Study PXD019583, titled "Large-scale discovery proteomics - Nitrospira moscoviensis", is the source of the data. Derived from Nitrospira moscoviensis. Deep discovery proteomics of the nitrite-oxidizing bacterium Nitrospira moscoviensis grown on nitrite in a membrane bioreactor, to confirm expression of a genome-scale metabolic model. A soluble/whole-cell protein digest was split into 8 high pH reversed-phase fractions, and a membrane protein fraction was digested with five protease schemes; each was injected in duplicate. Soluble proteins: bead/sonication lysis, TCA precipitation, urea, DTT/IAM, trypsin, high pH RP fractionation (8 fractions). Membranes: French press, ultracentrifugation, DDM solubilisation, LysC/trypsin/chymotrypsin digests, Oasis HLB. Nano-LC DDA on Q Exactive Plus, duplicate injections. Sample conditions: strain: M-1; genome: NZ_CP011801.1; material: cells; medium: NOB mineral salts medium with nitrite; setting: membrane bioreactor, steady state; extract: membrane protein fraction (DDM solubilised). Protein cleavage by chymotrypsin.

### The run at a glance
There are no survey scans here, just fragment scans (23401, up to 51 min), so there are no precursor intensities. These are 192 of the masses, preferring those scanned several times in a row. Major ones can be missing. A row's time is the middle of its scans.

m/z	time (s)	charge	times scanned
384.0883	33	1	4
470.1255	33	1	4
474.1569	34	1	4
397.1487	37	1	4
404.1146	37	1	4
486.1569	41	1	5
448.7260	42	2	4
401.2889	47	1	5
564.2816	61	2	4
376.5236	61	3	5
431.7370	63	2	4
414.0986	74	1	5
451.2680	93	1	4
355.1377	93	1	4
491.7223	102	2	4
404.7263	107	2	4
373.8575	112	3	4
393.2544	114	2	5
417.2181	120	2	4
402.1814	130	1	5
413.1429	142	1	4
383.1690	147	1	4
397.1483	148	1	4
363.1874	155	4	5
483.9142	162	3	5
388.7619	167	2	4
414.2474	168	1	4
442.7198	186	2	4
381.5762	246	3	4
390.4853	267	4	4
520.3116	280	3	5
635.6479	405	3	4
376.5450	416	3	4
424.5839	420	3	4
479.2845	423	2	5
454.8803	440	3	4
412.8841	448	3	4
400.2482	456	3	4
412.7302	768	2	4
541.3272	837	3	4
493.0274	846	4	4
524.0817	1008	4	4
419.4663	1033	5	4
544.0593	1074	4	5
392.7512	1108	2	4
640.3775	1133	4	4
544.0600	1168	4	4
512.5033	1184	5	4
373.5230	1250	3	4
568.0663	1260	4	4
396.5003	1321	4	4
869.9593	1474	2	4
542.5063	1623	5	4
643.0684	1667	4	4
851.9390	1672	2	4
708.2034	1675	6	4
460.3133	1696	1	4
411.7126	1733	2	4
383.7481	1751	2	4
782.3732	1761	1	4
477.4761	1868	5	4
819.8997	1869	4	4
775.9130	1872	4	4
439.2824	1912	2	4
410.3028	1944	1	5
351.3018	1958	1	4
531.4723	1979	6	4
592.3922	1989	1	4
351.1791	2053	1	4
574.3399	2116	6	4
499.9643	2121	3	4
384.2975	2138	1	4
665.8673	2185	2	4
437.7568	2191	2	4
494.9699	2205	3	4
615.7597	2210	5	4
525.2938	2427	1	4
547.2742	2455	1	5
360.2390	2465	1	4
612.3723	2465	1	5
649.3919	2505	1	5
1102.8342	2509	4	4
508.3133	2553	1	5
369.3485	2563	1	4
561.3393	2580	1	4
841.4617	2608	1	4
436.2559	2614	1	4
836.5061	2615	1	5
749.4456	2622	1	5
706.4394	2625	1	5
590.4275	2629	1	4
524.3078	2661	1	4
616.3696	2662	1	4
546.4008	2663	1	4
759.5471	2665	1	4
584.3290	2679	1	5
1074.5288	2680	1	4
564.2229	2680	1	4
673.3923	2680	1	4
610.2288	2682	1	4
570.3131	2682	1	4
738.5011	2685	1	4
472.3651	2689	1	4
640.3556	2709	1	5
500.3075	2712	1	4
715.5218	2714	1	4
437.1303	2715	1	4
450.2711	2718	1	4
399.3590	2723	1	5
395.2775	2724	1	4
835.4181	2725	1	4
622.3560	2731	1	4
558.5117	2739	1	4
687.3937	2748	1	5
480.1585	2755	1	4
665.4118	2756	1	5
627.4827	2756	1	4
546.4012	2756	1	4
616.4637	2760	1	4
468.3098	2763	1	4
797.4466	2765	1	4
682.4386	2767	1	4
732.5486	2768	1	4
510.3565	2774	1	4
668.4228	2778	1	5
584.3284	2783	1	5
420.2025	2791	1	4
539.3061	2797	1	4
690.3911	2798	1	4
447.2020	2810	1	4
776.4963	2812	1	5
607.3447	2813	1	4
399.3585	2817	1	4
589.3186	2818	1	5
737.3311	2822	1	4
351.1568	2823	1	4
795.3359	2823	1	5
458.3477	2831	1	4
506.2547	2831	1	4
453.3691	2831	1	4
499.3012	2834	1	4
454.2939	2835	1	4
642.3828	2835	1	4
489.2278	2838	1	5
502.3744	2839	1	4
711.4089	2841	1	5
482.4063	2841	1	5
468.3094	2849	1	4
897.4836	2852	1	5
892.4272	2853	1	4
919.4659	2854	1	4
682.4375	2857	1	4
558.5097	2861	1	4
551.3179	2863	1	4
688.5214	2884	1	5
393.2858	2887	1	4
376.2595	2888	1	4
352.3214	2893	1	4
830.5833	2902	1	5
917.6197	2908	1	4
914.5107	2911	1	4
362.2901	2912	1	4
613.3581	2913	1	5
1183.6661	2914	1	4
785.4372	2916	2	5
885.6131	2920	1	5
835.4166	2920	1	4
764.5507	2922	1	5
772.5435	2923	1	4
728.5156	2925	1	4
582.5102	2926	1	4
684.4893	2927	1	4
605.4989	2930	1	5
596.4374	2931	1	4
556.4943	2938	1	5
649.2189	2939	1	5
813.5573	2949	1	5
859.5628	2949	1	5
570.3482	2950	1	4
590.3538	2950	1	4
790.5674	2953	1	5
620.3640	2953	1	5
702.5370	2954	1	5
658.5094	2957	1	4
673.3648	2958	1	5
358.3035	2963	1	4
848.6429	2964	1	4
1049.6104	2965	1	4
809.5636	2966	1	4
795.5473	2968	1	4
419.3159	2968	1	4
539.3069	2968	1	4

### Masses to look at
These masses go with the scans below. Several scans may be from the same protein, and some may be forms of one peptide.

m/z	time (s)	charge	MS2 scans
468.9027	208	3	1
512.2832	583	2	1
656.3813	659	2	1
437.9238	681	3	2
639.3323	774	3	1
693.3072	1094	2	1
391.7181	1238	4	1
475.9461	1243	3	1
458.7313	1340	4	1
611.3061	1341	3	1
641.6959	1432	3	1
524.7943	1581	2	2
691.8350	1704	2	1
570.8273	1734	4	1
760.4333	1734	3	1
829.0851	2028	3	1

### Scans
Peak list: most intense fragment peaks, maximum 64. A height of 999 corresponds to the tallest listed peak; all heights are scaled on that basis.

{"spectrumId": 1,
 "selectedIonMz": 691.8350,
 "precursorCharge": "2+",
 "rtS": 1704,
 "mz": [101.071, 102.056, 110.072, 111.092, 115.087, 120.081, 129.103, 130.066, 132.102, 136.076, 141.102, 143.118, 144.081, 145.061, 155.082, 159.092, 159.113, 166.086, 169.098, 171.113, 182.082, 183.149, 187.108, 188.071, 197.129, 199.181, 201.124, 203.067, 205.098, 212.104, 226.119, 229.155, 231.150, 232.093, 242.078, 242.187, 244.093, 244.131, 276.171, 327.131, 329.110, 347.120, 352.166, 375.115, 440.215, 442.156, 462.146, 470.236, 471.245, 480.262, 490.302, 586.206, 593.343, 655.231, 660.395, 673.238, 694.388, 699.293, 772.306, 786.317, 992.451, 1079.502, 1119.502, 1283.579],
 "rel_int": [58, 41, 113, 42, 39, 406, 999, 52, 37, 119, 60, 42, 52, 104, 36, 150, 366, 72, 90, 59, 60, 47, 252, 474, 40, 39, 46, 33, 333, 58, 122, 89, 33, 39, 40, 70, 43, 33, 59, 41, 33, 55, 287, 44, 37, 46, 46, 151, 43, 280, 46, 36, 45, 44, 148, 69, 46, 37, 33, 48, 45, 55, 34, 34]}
Peak assignments:
y1 +W	205.098
y2 +F	352.166
y3 +K	480.262
y4 +I	593.343
y5 +T	694.388
y11	1283.579
b2 +VS	187.108
b3 +G	244.131
b2-H2O	169.098
b3-H2O	226.119
b8-H2O	772.306
a2	159.113
int SGS	232.093
int SGSD	347.120
int GSDD	375.115
int TIKF	490.302
immonium Q	101.071
immonium F	120.081
immonium W	159.092
Putative peptide: VSGSDDQTIKFW - 99%

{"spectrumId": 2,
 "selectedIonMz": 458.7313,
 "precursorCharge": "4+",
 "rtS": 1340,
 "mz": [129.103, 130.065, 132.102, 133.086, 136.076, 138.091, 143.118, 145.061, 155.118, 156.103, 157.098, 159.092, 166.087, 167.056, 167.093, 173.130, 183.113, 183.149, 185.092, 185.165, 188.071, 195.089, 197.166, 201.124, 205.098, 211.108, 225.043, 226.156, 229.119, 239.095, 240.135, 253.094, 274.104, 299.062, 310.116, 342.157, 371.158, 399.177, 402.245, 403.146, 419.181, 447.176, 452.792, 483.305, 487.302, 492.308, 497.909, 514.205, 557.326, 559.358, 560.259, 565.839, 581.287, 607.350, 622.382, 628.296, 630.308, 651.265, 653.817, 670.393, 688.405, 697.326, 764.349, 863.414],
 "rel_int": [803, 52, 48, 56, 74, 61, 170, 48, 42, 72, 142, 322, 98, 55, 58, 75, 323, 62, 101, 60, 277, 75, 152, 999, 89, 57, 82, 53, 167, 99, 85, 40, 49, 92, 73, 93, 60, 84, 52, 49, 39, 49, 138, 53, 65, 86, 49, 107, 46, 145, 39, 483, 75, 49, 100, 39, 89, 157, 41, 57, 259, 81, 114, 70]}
Peak assignments:
y1 +W	205.098
y2 +H	342.157
y3 +G	399.177
y4 +D	514.205
y5 +H	651.265
y6 +L	764.349
y7 +V	863.414
y11^2+	653.817
y12^2+ +S	697.326
b2 +EV	229.119
b2-H2O	211.108
a2	201.124
int SGE	274.104
int HDG	310.116
int PSGE	371.158
int SGEE	403.146
int HDGH	447.176
int PSGEEK	628.296
immonium W	159.092
Putative peptide: EVLPSGEEKVLHDGHW - 99%

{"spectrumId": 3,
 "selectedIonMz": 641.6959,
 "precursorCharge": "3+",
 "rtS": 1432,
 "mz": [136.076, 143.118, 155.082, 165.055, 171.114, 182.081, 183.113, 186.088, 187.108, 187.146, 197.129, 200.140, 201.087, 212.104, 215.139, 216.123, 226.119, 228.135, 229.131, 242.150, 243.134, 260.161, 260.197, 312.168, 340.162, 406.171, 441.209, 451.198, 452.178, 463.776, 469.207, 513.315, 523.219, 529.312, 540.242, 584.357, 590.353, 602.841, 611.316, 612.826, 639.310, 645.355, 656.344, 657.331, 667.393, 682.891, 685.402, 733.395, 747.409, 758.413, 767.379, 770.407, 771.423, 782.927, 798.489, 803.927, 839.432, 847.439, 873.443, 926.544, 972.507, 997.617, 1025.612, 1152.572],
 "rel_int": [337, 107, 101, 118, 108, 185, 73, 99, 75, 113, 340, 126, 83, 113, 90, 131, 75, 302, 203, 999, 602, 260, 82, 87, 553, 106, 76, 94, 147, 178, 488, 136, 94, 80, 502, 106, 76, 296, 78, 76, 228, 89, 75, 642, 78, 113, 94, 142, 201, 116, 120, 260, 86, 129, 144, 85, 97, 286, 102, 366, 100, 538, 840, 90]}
Peak assignments:
y2 +QL	260.161
b5	584.357
b6 +T	685.402
b7 +I	798.489
b8 +Q	926.544
b8^2+	463.776
b9 +V	1025.612
b9^2+	513.315
b11^2+ +PG	590.353
b13^2+ +GQ	682.891
b14^2+ +E	747.409
b15^2+ +A	782.927
y2-H2O	242.150
y2-NH3	243.134
b6-H2O	667.393
a9	997.617
int PGG	212.104
int PGGQ	340.162
int PGGQE	469.207
int PGGQEA	540.242
Putative peptide: RKVAETIQVPGGQEAVQL - 99%

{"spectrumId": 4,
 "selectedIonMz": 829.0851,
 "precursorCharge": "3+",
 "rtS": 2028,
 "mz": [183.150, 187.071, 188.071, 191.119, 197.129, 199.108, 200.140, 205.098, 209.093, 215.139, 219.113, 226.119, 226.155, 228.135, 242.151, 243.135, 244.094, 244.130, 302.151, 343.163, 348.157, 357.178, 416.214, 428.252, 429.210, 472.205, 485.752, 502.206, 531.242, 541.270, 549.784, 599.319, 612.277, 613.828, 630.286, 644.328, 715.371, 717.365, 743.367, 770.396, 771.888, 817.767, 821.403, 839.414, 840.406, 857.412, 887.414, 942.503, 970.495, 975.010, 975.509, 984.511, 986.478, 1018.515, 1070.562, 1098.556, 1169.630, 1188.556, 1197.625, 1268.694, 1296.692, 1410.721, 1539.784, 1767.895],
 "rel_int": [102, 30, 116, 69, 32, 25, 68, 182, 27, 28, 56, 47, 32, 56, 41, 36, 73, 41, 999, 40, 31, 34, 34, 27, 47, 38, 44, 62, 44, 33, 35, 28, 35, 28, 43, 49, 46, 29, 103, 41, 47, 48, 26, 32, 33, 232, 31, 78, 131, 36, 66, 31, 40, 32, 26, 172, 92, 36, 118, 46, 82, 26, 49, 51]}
Peak assignments:
y1 +W	205.098
y2 +P	302.151
y6	717.365
y10	1188.556
b5	630.286
b6 +I	743.367
b7 +N	857.412
b7^2+	429.210
b8 +I	970.495
b8^2+	485.752
b9 +Q	1098.556
b9^2+	549.784
b10 +V	1197.625
b10^2+	599.319
b11 +V	1296.692
b13 +NE	1539.784
b13^2+	770.396
b15 +LD	1767.895
b5-H2O	612.277
b9-NH3^2+	541.270
b17-H2O^2+	975.010
b17-NH3^2+	975.509
b18-H2O^2+	1018.515
a6	715.371
a8	942.503
a9	1070.562
a10	1169.630
a11	1268.694
int KA	200.140
int EL-CO	215.139
int NI	228.135
int IQ	242.151
int EL	243.135
int NE	244.094
int DK	244.130
int VNE	343.163
int NEL	357.178
int KASE	416.214
int LDKA	428.252
int NELD	472.205
Putative peptide: EERTNINIQVVNELDKASEPW picked at isotope +1 - 99%

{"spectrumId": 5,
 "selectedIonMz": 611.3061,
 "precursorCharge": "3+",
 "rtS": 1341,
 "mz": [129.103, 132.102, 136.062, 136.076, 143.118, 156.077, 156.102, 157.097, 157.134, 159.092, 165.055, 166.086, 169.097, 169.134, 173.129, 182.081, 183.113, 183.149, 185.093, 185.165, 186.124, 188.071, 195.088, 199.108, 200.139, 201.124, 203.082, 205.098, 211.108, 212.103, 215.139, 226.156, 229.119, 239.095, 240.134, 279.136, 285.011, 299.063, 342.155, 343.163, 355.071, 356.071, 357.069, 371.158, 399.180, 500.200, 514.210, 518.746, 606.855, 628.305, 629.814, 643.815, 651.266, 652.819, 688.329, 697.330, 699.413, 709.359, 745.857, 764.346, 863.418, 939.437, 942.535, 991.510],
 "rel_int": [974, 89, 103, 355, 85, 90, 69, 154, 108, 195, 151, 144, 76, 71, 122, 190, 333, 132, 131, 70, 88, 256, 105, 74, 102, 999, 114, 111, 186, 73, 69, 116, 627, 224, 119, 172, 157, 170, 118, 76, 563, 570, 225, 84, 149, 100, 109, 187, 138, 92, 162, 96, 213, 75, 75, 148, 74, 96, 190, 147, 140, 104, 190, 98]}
The same neutral mass as scan 2, in a different charge state and at about the same time. Recurring here: that scan's y1, y2, y3, y4, y5, y6, y7 and y12^2+.
Peak assignments:
y1 +W	205.098
y2 +H	342.155
y3 +G	399.180
y4 +D	514.210
y5 +H	651.266
y6 +L	764.346
y7 +V	863.418
y8 +K	991.510
y12^2+	697.330
y13^2+ +P	745.857
b2 +EV	229.119
y12-H2O^2+	688.329
b2-H2O	211.108
a2	201.124
int PSGE	371.158
int PSGEE	500.200
immonium W	159.092
Putative peptide: EVLPSGEEKVLHDGHW - 99%

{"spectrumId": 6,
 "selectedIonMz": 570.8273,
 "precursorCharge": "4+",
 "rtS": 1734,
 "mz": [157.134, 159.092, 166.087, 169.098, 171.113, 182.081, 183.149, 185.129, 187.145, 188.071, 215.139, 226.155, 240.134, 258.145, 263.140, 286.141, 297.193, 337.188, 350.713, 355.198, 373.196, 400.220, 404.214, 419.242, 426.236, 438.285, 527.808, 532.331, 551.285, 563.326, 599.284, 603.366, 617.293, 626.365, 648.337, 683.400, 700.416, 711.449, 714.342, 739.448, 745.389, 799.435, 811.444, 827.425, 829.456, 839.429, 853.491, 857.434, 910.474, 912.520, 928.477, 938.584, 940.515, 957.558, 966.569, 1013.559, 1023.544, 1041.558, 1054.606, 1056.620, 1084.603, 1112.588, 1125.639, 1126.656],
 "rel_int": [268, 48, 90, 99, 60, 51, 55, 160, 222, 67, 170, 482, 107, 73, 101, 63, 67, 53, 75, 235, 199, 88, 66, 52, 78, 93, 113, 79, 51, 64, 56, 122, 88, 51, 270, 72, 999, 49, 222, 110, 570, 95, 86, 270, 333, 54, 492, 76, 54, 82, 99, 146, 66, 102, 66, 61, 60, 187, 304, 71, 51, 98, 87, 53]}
Peak assignments:
y1 +F	166.087
y2 +P	263.140
y3 +R	419.242
y4 +L	532.331
y5 +A	603.366
y6 +P	700.416
y6^2+	350.713
y7 +E	829.456
y8 +K	957.558
y9 +P	1054.606
y9^2+	527.808
y10 +A	1125.639
y10^2+	563.326
b2 +LA	185.129
b6	714.342
b7 +L	827.425
b8 +I	940.515
b9 +T	1041.558
y6-NH3	683.400
y7-H2O	811.444
b9-H2O	1023.544
a2	157.134
a7	799.435
a8	912.520
a9	1013.559
int AP	169.098
int IT-CO	187.145
int IT	215.139
int PK	226.155
int KE-H2O	240.134
int KE	258.145
int APK	297.193
int PKE-H2O	337.188
int PKE	355.198
int APKE	426.236
int PALR	438.285
Putative peptide: LAEERDLITIAPKEPALRPF picked at isotope +1 - 99%

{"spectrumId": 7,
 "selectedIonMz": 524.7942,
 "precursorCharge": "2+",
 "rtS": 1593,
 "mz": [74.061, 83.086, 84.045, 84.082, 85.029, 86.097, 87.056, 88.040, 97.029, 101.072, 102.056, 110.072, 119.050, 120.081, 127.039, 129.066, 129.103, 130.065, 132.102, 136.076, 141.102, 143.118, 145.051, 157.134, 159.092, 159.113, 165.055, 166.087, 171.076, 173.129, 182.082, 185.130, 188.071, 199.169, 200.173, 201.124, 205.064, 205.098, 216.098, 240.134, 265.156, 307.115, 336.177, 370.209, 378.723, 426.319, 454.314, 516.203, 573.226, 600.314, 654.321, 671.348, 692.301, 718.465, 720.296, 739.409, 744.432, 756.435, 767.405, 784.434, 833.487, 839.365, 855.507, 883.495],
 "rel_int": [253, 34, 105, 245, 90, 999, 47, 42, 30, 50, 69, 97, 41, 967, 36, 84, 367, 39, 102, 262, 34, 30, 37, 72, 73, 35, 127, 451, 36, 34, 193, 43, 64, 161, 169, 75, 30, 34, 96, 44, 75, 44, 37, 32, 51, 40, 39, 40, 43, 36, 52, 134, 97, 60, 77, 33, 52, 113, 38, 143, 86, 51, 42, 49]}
Peak assignments:
y1 +F	166.087
y2 +V	265.156
y6	718.465
y7 +D	833.487
b2 +TN	216.098
b5 +DIR	600.314
b6 +A	671.348
b6^2+	336.177
b7 +I	784.434
b8 +V	883.495
b6-NH3	654.321
b7-NH3	767.405
a1	74.061
a7	756.435
a8	855.507
int AI-CO	157.134
int AI	185.130
int IRAI	454.314
immonium L/I	86.097
immonium N	87.056
immonium D	88.040
immonium F	120.081
Putative peptide: TNDIRAIVF - 99%

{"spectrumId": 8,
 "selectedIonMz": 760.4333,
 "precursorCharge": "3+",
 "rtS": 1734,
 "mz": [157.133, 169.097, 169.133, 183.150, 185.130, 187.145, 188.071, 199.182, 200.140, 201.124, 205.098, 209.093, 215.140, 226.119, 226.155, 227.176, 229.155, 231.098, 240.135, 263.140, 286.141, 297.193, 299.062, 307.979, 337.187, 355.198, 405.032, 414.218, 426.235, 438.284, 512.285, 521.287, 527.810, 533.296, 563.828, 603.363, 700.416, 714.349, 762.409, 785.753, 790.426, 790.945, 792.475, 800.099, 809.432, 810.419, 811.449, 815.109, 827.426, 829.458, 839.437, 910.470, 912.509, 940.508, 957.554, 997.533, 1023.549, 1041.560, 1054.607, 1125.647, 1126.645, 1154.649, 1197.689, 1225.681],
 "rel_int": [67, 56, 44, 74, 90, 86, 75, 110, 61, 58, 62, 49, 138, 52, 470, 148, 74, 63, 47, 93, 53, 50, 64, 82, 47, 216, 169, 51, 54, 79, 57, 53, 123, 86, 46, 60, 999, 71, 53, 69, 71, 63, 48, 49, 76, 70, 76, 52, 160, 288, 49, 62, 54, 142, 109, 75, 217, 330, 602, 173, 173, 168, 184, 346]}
Peak assignments:
y2 +PF	263.140
y5 +ALR	603.363
y6 +P	700.416
y7 +E	829.458
y8 +K	957.554
y9 +P	1054.607
y9^2+	527.810
y10 +A	1125.647
b2 +LA	185.130
b6	714.349
b7 +L	827.426
b7^2+	414.218
b8 +I	940.508
b9 +T	1041.560
b9^2+	521.287
b10 +I	1154.649
b11 +A	1225.681
y7-H2O	811.449
b9-H2O	1023.549
b9-H2O^2+	512.285
a2	157.133
a10	1126.645
a11	1197.689
int AP	169.097
int IT-CO	187.145
int LI-CO	199.182
int IT	215.140
int PK	226.155
int LI	227.176
int APK	297.193
int PKE-H2O	337.187
int PKE	355.198
int APKE	426.235
int PALR	438.284
Putative peptide: LAEERDLITIAPKEPALRPF - 99%

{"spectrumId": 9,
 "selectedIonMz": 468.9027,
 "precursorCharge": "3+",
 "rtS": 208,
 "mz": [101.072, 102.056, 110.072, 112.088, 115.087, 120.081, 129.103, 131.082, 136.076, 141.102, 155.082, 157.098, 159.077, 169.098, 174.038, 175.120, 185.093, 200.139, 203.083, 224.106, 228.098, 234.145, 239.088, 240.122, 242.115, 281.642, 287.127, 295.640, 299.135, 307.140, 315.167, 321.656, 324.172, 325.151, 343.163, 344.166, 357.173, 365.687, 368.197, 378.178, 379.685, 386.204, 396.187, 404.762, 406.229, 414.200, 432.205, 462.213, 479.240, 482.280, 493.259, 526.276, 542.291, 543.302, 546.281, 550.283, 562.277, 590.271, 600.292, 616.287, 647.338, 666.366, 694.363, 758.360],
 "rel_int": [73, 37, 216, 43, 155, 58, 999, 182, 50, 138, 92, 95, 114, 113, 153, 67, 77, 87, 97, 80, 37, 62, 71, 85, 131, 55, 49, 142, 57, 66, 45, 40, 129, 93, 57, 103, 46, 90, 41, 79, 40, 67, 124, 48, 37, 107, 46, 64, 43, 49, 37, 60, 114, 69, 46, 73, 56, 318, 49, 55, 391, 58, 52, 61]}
Peak assignments:
y2 +KS	234.145
y4 +TA	406.229
y5 +S	493.259
y6 +G	550.283
y7 +P	647.338
y7^2+	324.172
b2 +SA	159.077
b4 +M[Oxidation]R	462.213
b5 +Q	590.271
b5^2+	295.640
b6^2+ +P	344.166
b7 +A	758.360
b7^2+	379.685
y7-H2O^2+	315.167
b3-CH4SO	242.115
b5-CH4SO	526.276
b5-NH3^2+	287.127
b7-CH4SO	694.363
a2	131.082
a5	562.277
int PGST	343.163
int PGSTA	414.200
int M[Oxidation]RQ	432.205
int PGSTAK	542.291
immonium Q	101.072
immonium R-NH3	112.088
Putative peptide: SAM[Oxidation]RQPAPGSTAKS - 99%

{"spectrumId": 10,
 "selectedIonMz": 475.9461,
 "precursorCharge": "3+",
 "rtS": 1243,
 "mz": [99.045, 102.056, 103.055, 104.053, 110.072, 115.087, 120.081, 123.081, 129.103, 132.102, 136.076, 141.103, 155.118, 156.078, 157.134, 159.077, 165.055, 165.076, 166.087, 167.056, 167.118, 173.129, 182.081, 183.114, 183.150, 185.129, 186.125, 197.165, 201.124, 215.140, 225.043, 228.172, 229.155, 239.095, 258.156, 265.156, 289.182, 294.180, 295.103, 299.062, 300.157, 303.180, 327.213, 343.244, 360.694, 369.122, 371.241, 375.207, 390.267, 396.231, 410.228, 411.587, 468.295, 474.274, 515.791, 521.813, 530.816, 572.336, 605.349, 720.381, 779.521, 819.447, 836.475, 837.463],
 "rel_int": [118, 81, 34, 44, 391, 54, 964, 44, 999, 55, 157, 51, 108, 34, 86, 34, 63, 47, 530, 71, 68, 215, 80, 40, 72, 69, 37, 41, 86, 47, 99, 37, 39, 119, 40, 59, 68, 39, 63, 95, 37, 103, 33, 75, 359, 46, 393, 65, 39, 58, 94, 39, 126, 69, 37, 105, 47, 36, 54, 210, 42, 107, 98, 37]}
Peak assignments:
y1 +F	166.087
y2 +V	265.156
b2 +RT	258.156
b3 +L	371.241
b3^2+	186.125
b4 +P	468.295
b5 +H	605.349
b5^2+	303.180
b6 +D	720.381
b6^2+	360.694
b7 +V	819.447
b7^2+	410.228
b8^2+ +K	474.274
b9^2+ +I	530.816
b5-H2O^2+	294.180
b9-H2O^2+	521.813
b10-H2O^2+	572.336
a3	343.244
int TV-CO	173.129
int TV-H2O	183.114
int TV	201.124
int TL	215.140
int VK	228.172
immonium H	110.072
immonium F	120.081
Putative peptide: RTLPHDVKITVF - 99%

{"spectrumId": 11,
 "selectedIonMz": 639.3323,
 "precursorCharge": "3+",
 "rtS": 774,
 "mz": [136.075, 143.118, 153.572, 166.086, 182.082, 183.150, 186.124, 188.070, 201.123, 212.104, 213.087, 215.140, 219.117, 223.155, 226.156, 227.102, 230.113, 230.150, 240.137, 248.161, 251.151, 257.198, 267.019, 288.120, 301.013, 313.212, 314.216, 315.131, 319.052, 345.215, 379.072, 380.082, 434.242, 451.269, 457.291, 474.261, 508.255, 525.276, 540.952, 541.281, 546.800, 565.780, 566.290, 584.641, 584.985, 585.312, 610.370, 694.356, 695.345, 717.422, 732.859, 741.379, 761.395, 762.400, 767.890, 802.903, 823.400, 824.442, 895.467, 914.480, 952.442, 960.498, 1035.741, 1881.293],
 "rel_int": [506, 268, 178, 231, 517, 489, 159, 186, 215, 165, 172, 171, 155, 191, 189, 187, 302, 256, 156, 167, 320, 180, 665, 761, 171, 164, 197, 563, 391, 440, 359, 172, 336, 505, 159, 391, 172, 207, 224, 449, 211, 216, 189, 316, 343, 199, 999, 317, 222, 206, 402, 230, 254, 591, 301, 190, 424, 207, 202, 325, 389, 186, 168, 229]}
Peak assignments:
y1 +Y	182.082
y3 +RI	451.269
y4 +D	566.290
y5 +Q	694.356
y6 +E	823.400
y7 +E	952.442
b10^2+	546.800
b13^2+ +EQD	732.859
y3-NH3	434.242
b7-NH3	717.422
immonium Y	136.075
Putative peptide: AGPRRPVTQEEQDRIY picked at isotope +1 - 90%

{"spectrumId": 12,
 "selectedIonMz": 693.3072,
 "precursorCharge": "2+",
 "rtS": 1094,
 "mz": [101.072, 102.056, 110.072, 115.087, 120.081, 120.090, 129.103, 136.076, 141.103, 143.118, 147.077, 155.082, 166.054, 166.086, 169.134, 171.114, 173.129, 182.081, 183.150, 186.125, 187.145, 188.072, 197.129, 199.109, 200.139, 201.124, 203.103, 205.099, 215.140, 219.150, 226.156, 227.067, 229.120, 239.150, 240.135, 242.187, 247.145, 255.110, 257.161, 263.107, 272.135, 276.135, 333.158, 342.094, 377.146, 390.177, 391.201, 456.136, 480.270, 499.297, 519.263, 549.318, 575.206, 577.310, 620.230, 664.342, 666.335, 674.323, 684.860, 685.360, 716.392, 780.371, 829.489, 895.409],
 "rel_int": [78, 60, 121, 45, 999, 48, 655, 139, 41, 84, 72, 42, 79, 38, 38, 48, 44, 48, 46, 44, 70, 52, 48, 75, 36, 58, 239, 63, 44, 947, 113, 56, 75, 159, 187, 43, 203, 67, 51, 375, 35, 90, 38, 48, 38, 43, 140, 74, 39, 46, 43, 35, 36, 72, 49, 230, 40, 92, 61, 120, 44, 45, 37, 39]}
Peak assignments:
y1 +M[Oxidation]	166.054
y2 +P	263.107
y3 +K	391.201
y4 +Q	519.263
y5 +F	666.335
y7 +GG	780.371
y8 +D	895.409
b2 +FV	247.145
y2-CH4SO	199.109
a2	219.150
int VE-CO	201.124
int GF	205.099
int KP	226.156
int VE	229.120
int QK	257.161
int FQ	276.135
int GFQ	333.158
int DGGF	377.146
int GGFQ	390.177
immonium Q	101.072
immonium E	102.056
immonium F	120.081
Putative peptide: FVEDDGGFQKPM[Oxidation] - 99%

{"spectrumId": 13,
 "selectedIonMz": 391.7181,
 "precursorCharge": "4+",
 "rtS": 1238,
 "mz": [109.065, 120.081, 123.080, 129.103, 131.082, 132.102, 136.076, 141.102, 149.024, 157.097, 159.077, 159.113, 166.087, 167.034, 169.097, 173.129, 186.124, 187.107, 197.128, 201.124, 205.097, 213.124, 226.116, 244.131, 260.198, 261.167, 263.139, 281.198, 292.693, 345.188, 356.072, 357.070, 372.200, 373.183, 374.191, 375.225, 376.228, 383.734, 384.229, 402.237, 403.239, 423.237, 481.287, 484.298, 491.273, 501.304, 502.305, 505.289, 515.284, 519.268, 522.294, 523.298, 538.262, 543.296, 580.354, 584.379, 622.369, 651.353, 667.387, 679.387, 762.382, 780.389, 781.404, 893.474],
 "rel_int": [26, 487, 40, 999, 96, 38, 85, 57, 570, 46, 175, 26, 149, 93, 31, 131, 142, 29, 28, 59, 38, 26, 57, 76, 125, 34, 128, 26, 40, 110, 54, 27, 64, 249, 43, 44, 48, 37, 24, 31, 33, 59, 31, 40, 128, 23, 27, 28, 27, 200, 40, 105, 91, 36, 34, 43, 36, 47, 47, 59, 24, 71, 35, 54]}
Peak assignments:
y1 +F	166.087
y3 +RT	423.237
y4 +D	538.262
y5 +L	651.353
y6 +E	780.389
y7 +I	893.474
b3 +RSE	373.183
b5 +IG	543.296
y6-H2O	762.382
b5-H2O^2+	263.139
b7-H2O^2+	383.734
b7-NH3^2+	384.229
b9-NH3^2+	505.289
a3	345.188
immonium F	120.081
Putative peptide: RSEIGKIELDRTF - 99%

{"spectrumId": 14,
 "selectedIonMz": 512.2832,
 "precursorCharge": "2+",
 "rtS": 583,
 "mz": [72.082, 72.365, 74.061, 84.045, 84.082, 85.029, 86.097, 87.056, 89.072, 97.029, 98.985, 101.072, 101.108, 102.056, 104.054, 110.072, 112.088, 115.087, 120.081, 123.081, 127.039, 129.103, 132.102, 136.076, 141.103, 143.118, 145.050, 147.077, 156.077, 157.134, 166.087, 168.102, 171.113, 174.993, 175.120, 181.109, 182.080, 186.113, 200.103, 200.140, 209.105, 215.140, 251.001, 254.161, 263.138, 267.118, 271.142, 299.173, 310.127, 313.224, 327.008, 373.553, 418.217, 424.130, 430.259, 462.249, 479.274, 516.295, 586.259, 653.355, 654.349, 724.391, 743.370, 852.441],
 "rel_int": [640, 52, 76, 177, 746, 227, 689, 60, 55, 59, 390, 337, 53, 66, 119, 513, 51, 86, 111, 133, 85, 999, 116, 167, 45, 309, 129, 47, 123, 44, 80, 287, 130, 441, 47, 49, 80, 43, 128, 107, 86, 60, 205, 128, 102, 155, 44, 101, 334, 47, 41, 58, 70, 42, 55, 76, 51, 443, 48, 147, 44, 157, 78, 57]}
Peak assignments:
y1 +F	166.087
y2 +P	263.138
y4 +PR	516.295
y5 +H	653.355
y6 +A	724.391
y8^2+ +AQ	462.249
b2 +VA	171.113
b3 +Q	299.173
y7-NH3^2+	418.217
a2	143.118
int AQA	271.142
immonium V	72.082
immonium Q-NH3	84.045
immonium Q	101.072
immonium H	110.072
immonium R-NH3	112.088
immonium F	120.081
Putative peptide: VAQAHPRPF picked at isotope +1 - 99%

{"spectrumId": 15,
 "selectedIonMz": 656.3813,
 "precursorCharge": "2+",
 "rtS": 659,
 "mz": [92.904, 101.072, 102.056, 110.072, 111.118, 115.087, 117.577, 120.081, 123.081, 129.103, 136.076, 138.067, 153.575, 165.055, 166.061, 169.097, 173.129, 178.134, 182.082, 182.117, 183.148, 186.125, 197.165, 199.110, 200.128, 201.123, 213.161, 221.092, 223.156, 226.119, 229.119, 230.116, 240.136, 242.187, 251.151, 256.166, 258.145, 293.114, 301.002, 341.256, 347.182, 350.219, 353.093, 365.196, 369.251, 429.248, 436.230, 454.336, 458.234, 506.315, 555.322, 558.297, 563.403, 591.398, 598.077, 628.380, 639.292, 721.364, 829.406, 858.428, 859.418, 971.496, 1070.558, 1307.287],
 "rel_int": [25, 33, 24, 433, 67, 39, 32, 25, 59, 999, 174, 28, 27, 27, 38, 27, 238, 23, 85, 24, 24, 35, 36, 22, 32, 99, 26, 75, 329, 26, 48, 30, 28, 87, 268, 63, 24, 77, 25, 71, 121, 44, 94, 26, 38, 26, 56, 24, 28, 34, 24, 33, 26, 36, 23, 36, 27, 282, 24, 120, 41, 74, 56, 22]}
Peak assignments:
y1 +Y	182.082
y6	721.364
y7 +H	858.428
y8 +L	971.496
y9 +V	1070.558
b2 +LK	242.187
b3 +V	341.256
b4 +L	454.336
b5 +H	591.398
a5	563.403
int VLH	350.219
immonium Q	101.072
immonium H	110.072
immonium Y	136.076
Putative peptide: LKVLHPQRASY - 99%

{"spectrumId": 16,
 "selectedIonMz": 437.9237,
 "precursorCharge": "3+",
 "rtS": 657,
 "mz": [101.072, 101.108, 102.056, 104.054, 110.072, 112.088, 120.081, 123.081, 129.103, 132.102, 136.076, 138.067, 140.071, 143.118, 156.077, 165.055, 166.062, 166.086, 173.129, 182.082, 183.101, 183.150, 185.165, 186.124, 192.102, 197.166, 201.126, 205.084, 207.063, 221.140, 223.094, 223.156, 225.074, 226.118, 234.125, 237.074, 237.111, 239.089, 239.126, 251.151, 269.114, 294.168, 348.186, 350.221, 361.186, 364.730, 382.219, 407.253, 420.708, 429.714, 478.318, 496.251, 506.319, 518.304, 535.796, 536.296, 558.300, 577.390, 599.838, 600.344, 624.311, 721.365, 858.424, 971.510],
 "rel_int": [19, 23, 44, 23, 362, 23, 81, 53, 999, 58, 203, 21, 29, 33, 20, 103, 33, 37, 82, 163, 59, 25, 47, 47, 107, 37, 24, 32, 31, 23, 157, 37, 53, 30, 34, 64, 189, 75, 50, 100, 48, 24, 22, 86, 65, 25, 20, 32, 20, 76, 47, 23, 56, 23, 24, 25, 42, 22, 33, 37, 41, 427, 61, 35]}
The same neutral mass as scan 15, at another charge and at about the same time. The peaks in common include scan 15's y1, y6, y7 and y8.
Peak assignments:
y1 +Y	182.082
y2 +S	269.114
y4 +RA	496.251
y5 +Q	624.311
y6 +P	721.365
y6^2+	361.186
y7 +H	858.424
y7^2+	429.714
y8 +L	971.510
y9^2+ +V	535.796
y10^2+ +K	599.838
y7-H2O^2+	420.708
int VLH	350.221
int PQR	382.219
int KVLH	478.318
immonium Q	101.072
immonium K	101.108
immonium H	110.072
immonium R-NH3	112.088
immonium Y	136.076
y9^2+ isotope	536.296
y10^2+ isotope	600.344
Putative peptide: LKVLHPQRASY - 99%

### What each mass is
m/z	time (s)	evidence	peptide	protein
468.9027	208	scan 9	SAM[Oxidation]RQPAPGSTAKS	Stoml
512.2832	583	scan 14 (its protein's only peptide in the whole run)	VAQAHPRPF picked at isotope +1	Peptidase M48 domain-containing protein (A0A0K2G986) (rests on one peptide)
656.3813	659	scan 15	LKVLHPQRASY	Stoml
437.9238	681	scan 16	LKVLHPQRASY	Stoml
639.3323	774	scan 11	AGPRRPVTQEEQDRIY picked at isotope +1	Uncharacterized protein (A0A0K2G9R6)
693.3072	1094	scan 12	FVEDDGGFQKPM[Oxidation]	Uncharacterized protein (A0A0K2GGD6)
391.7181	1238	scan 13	RSEIGKIELDRTF	Stoml
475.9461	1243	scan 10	RTLPHDVKITVF	Uncharacterized protein (A0A0K2G9R6)
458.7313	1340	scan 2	EVLPSGEEKVLHDGHW	Uncharacterized protein (A0A0K2GGD6)
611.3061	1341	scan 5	EVLPSGEEKVLHDGHW	Uncharacterized protein (A0A0K2GGD6)
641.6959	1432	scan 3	RKVAETIQVPGGQEAVQL	Stoml
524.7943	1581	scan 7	TNDIRAIVF	Uncharacterized protein (A0A0K2GGD6)
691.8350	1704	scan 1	VSGSDDQTIKFW	Uncharacterized protein (A0A0K2GGD6)
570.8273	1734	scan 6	LAEERDLITIAPKEPALRPF picked at isotope +1	Uncharacterized protein (A0A0K2G9R6)
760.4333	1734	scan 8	LAEERDLITIAPKEPALRPF	Uncharacterized protein (A0A0K2G9R6)
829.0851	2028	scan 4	EERTNINIQVVNELDKASEPW picked at isotope +1	Stoml

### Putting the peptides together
- Scans 1, 2, 5, 7 and 12: 4 peptides of Uncharacterized protein (NITMOv2_3628, A0A0K2GGD6). These scans cover residues 89-97, 206-221, 235-246 and 305-316 of its 366 residues.
- Scans 3, 4, 9, 13, 15 and 16: 5 peptides of Stomatin-like protein 2 (Stoml, A0A0K2GK56). These scans cover residues 92-102, 120-153, 244-261 and 299-312 of its 312 residues.
- Scans 6, 8, 10 and 11: 3 peptides of Uncharacterized protein (NITMOv2_1173, A0A0K2G9R6). These scans cover residues 114-125, 263-278 and 452-471 of its 507 residues.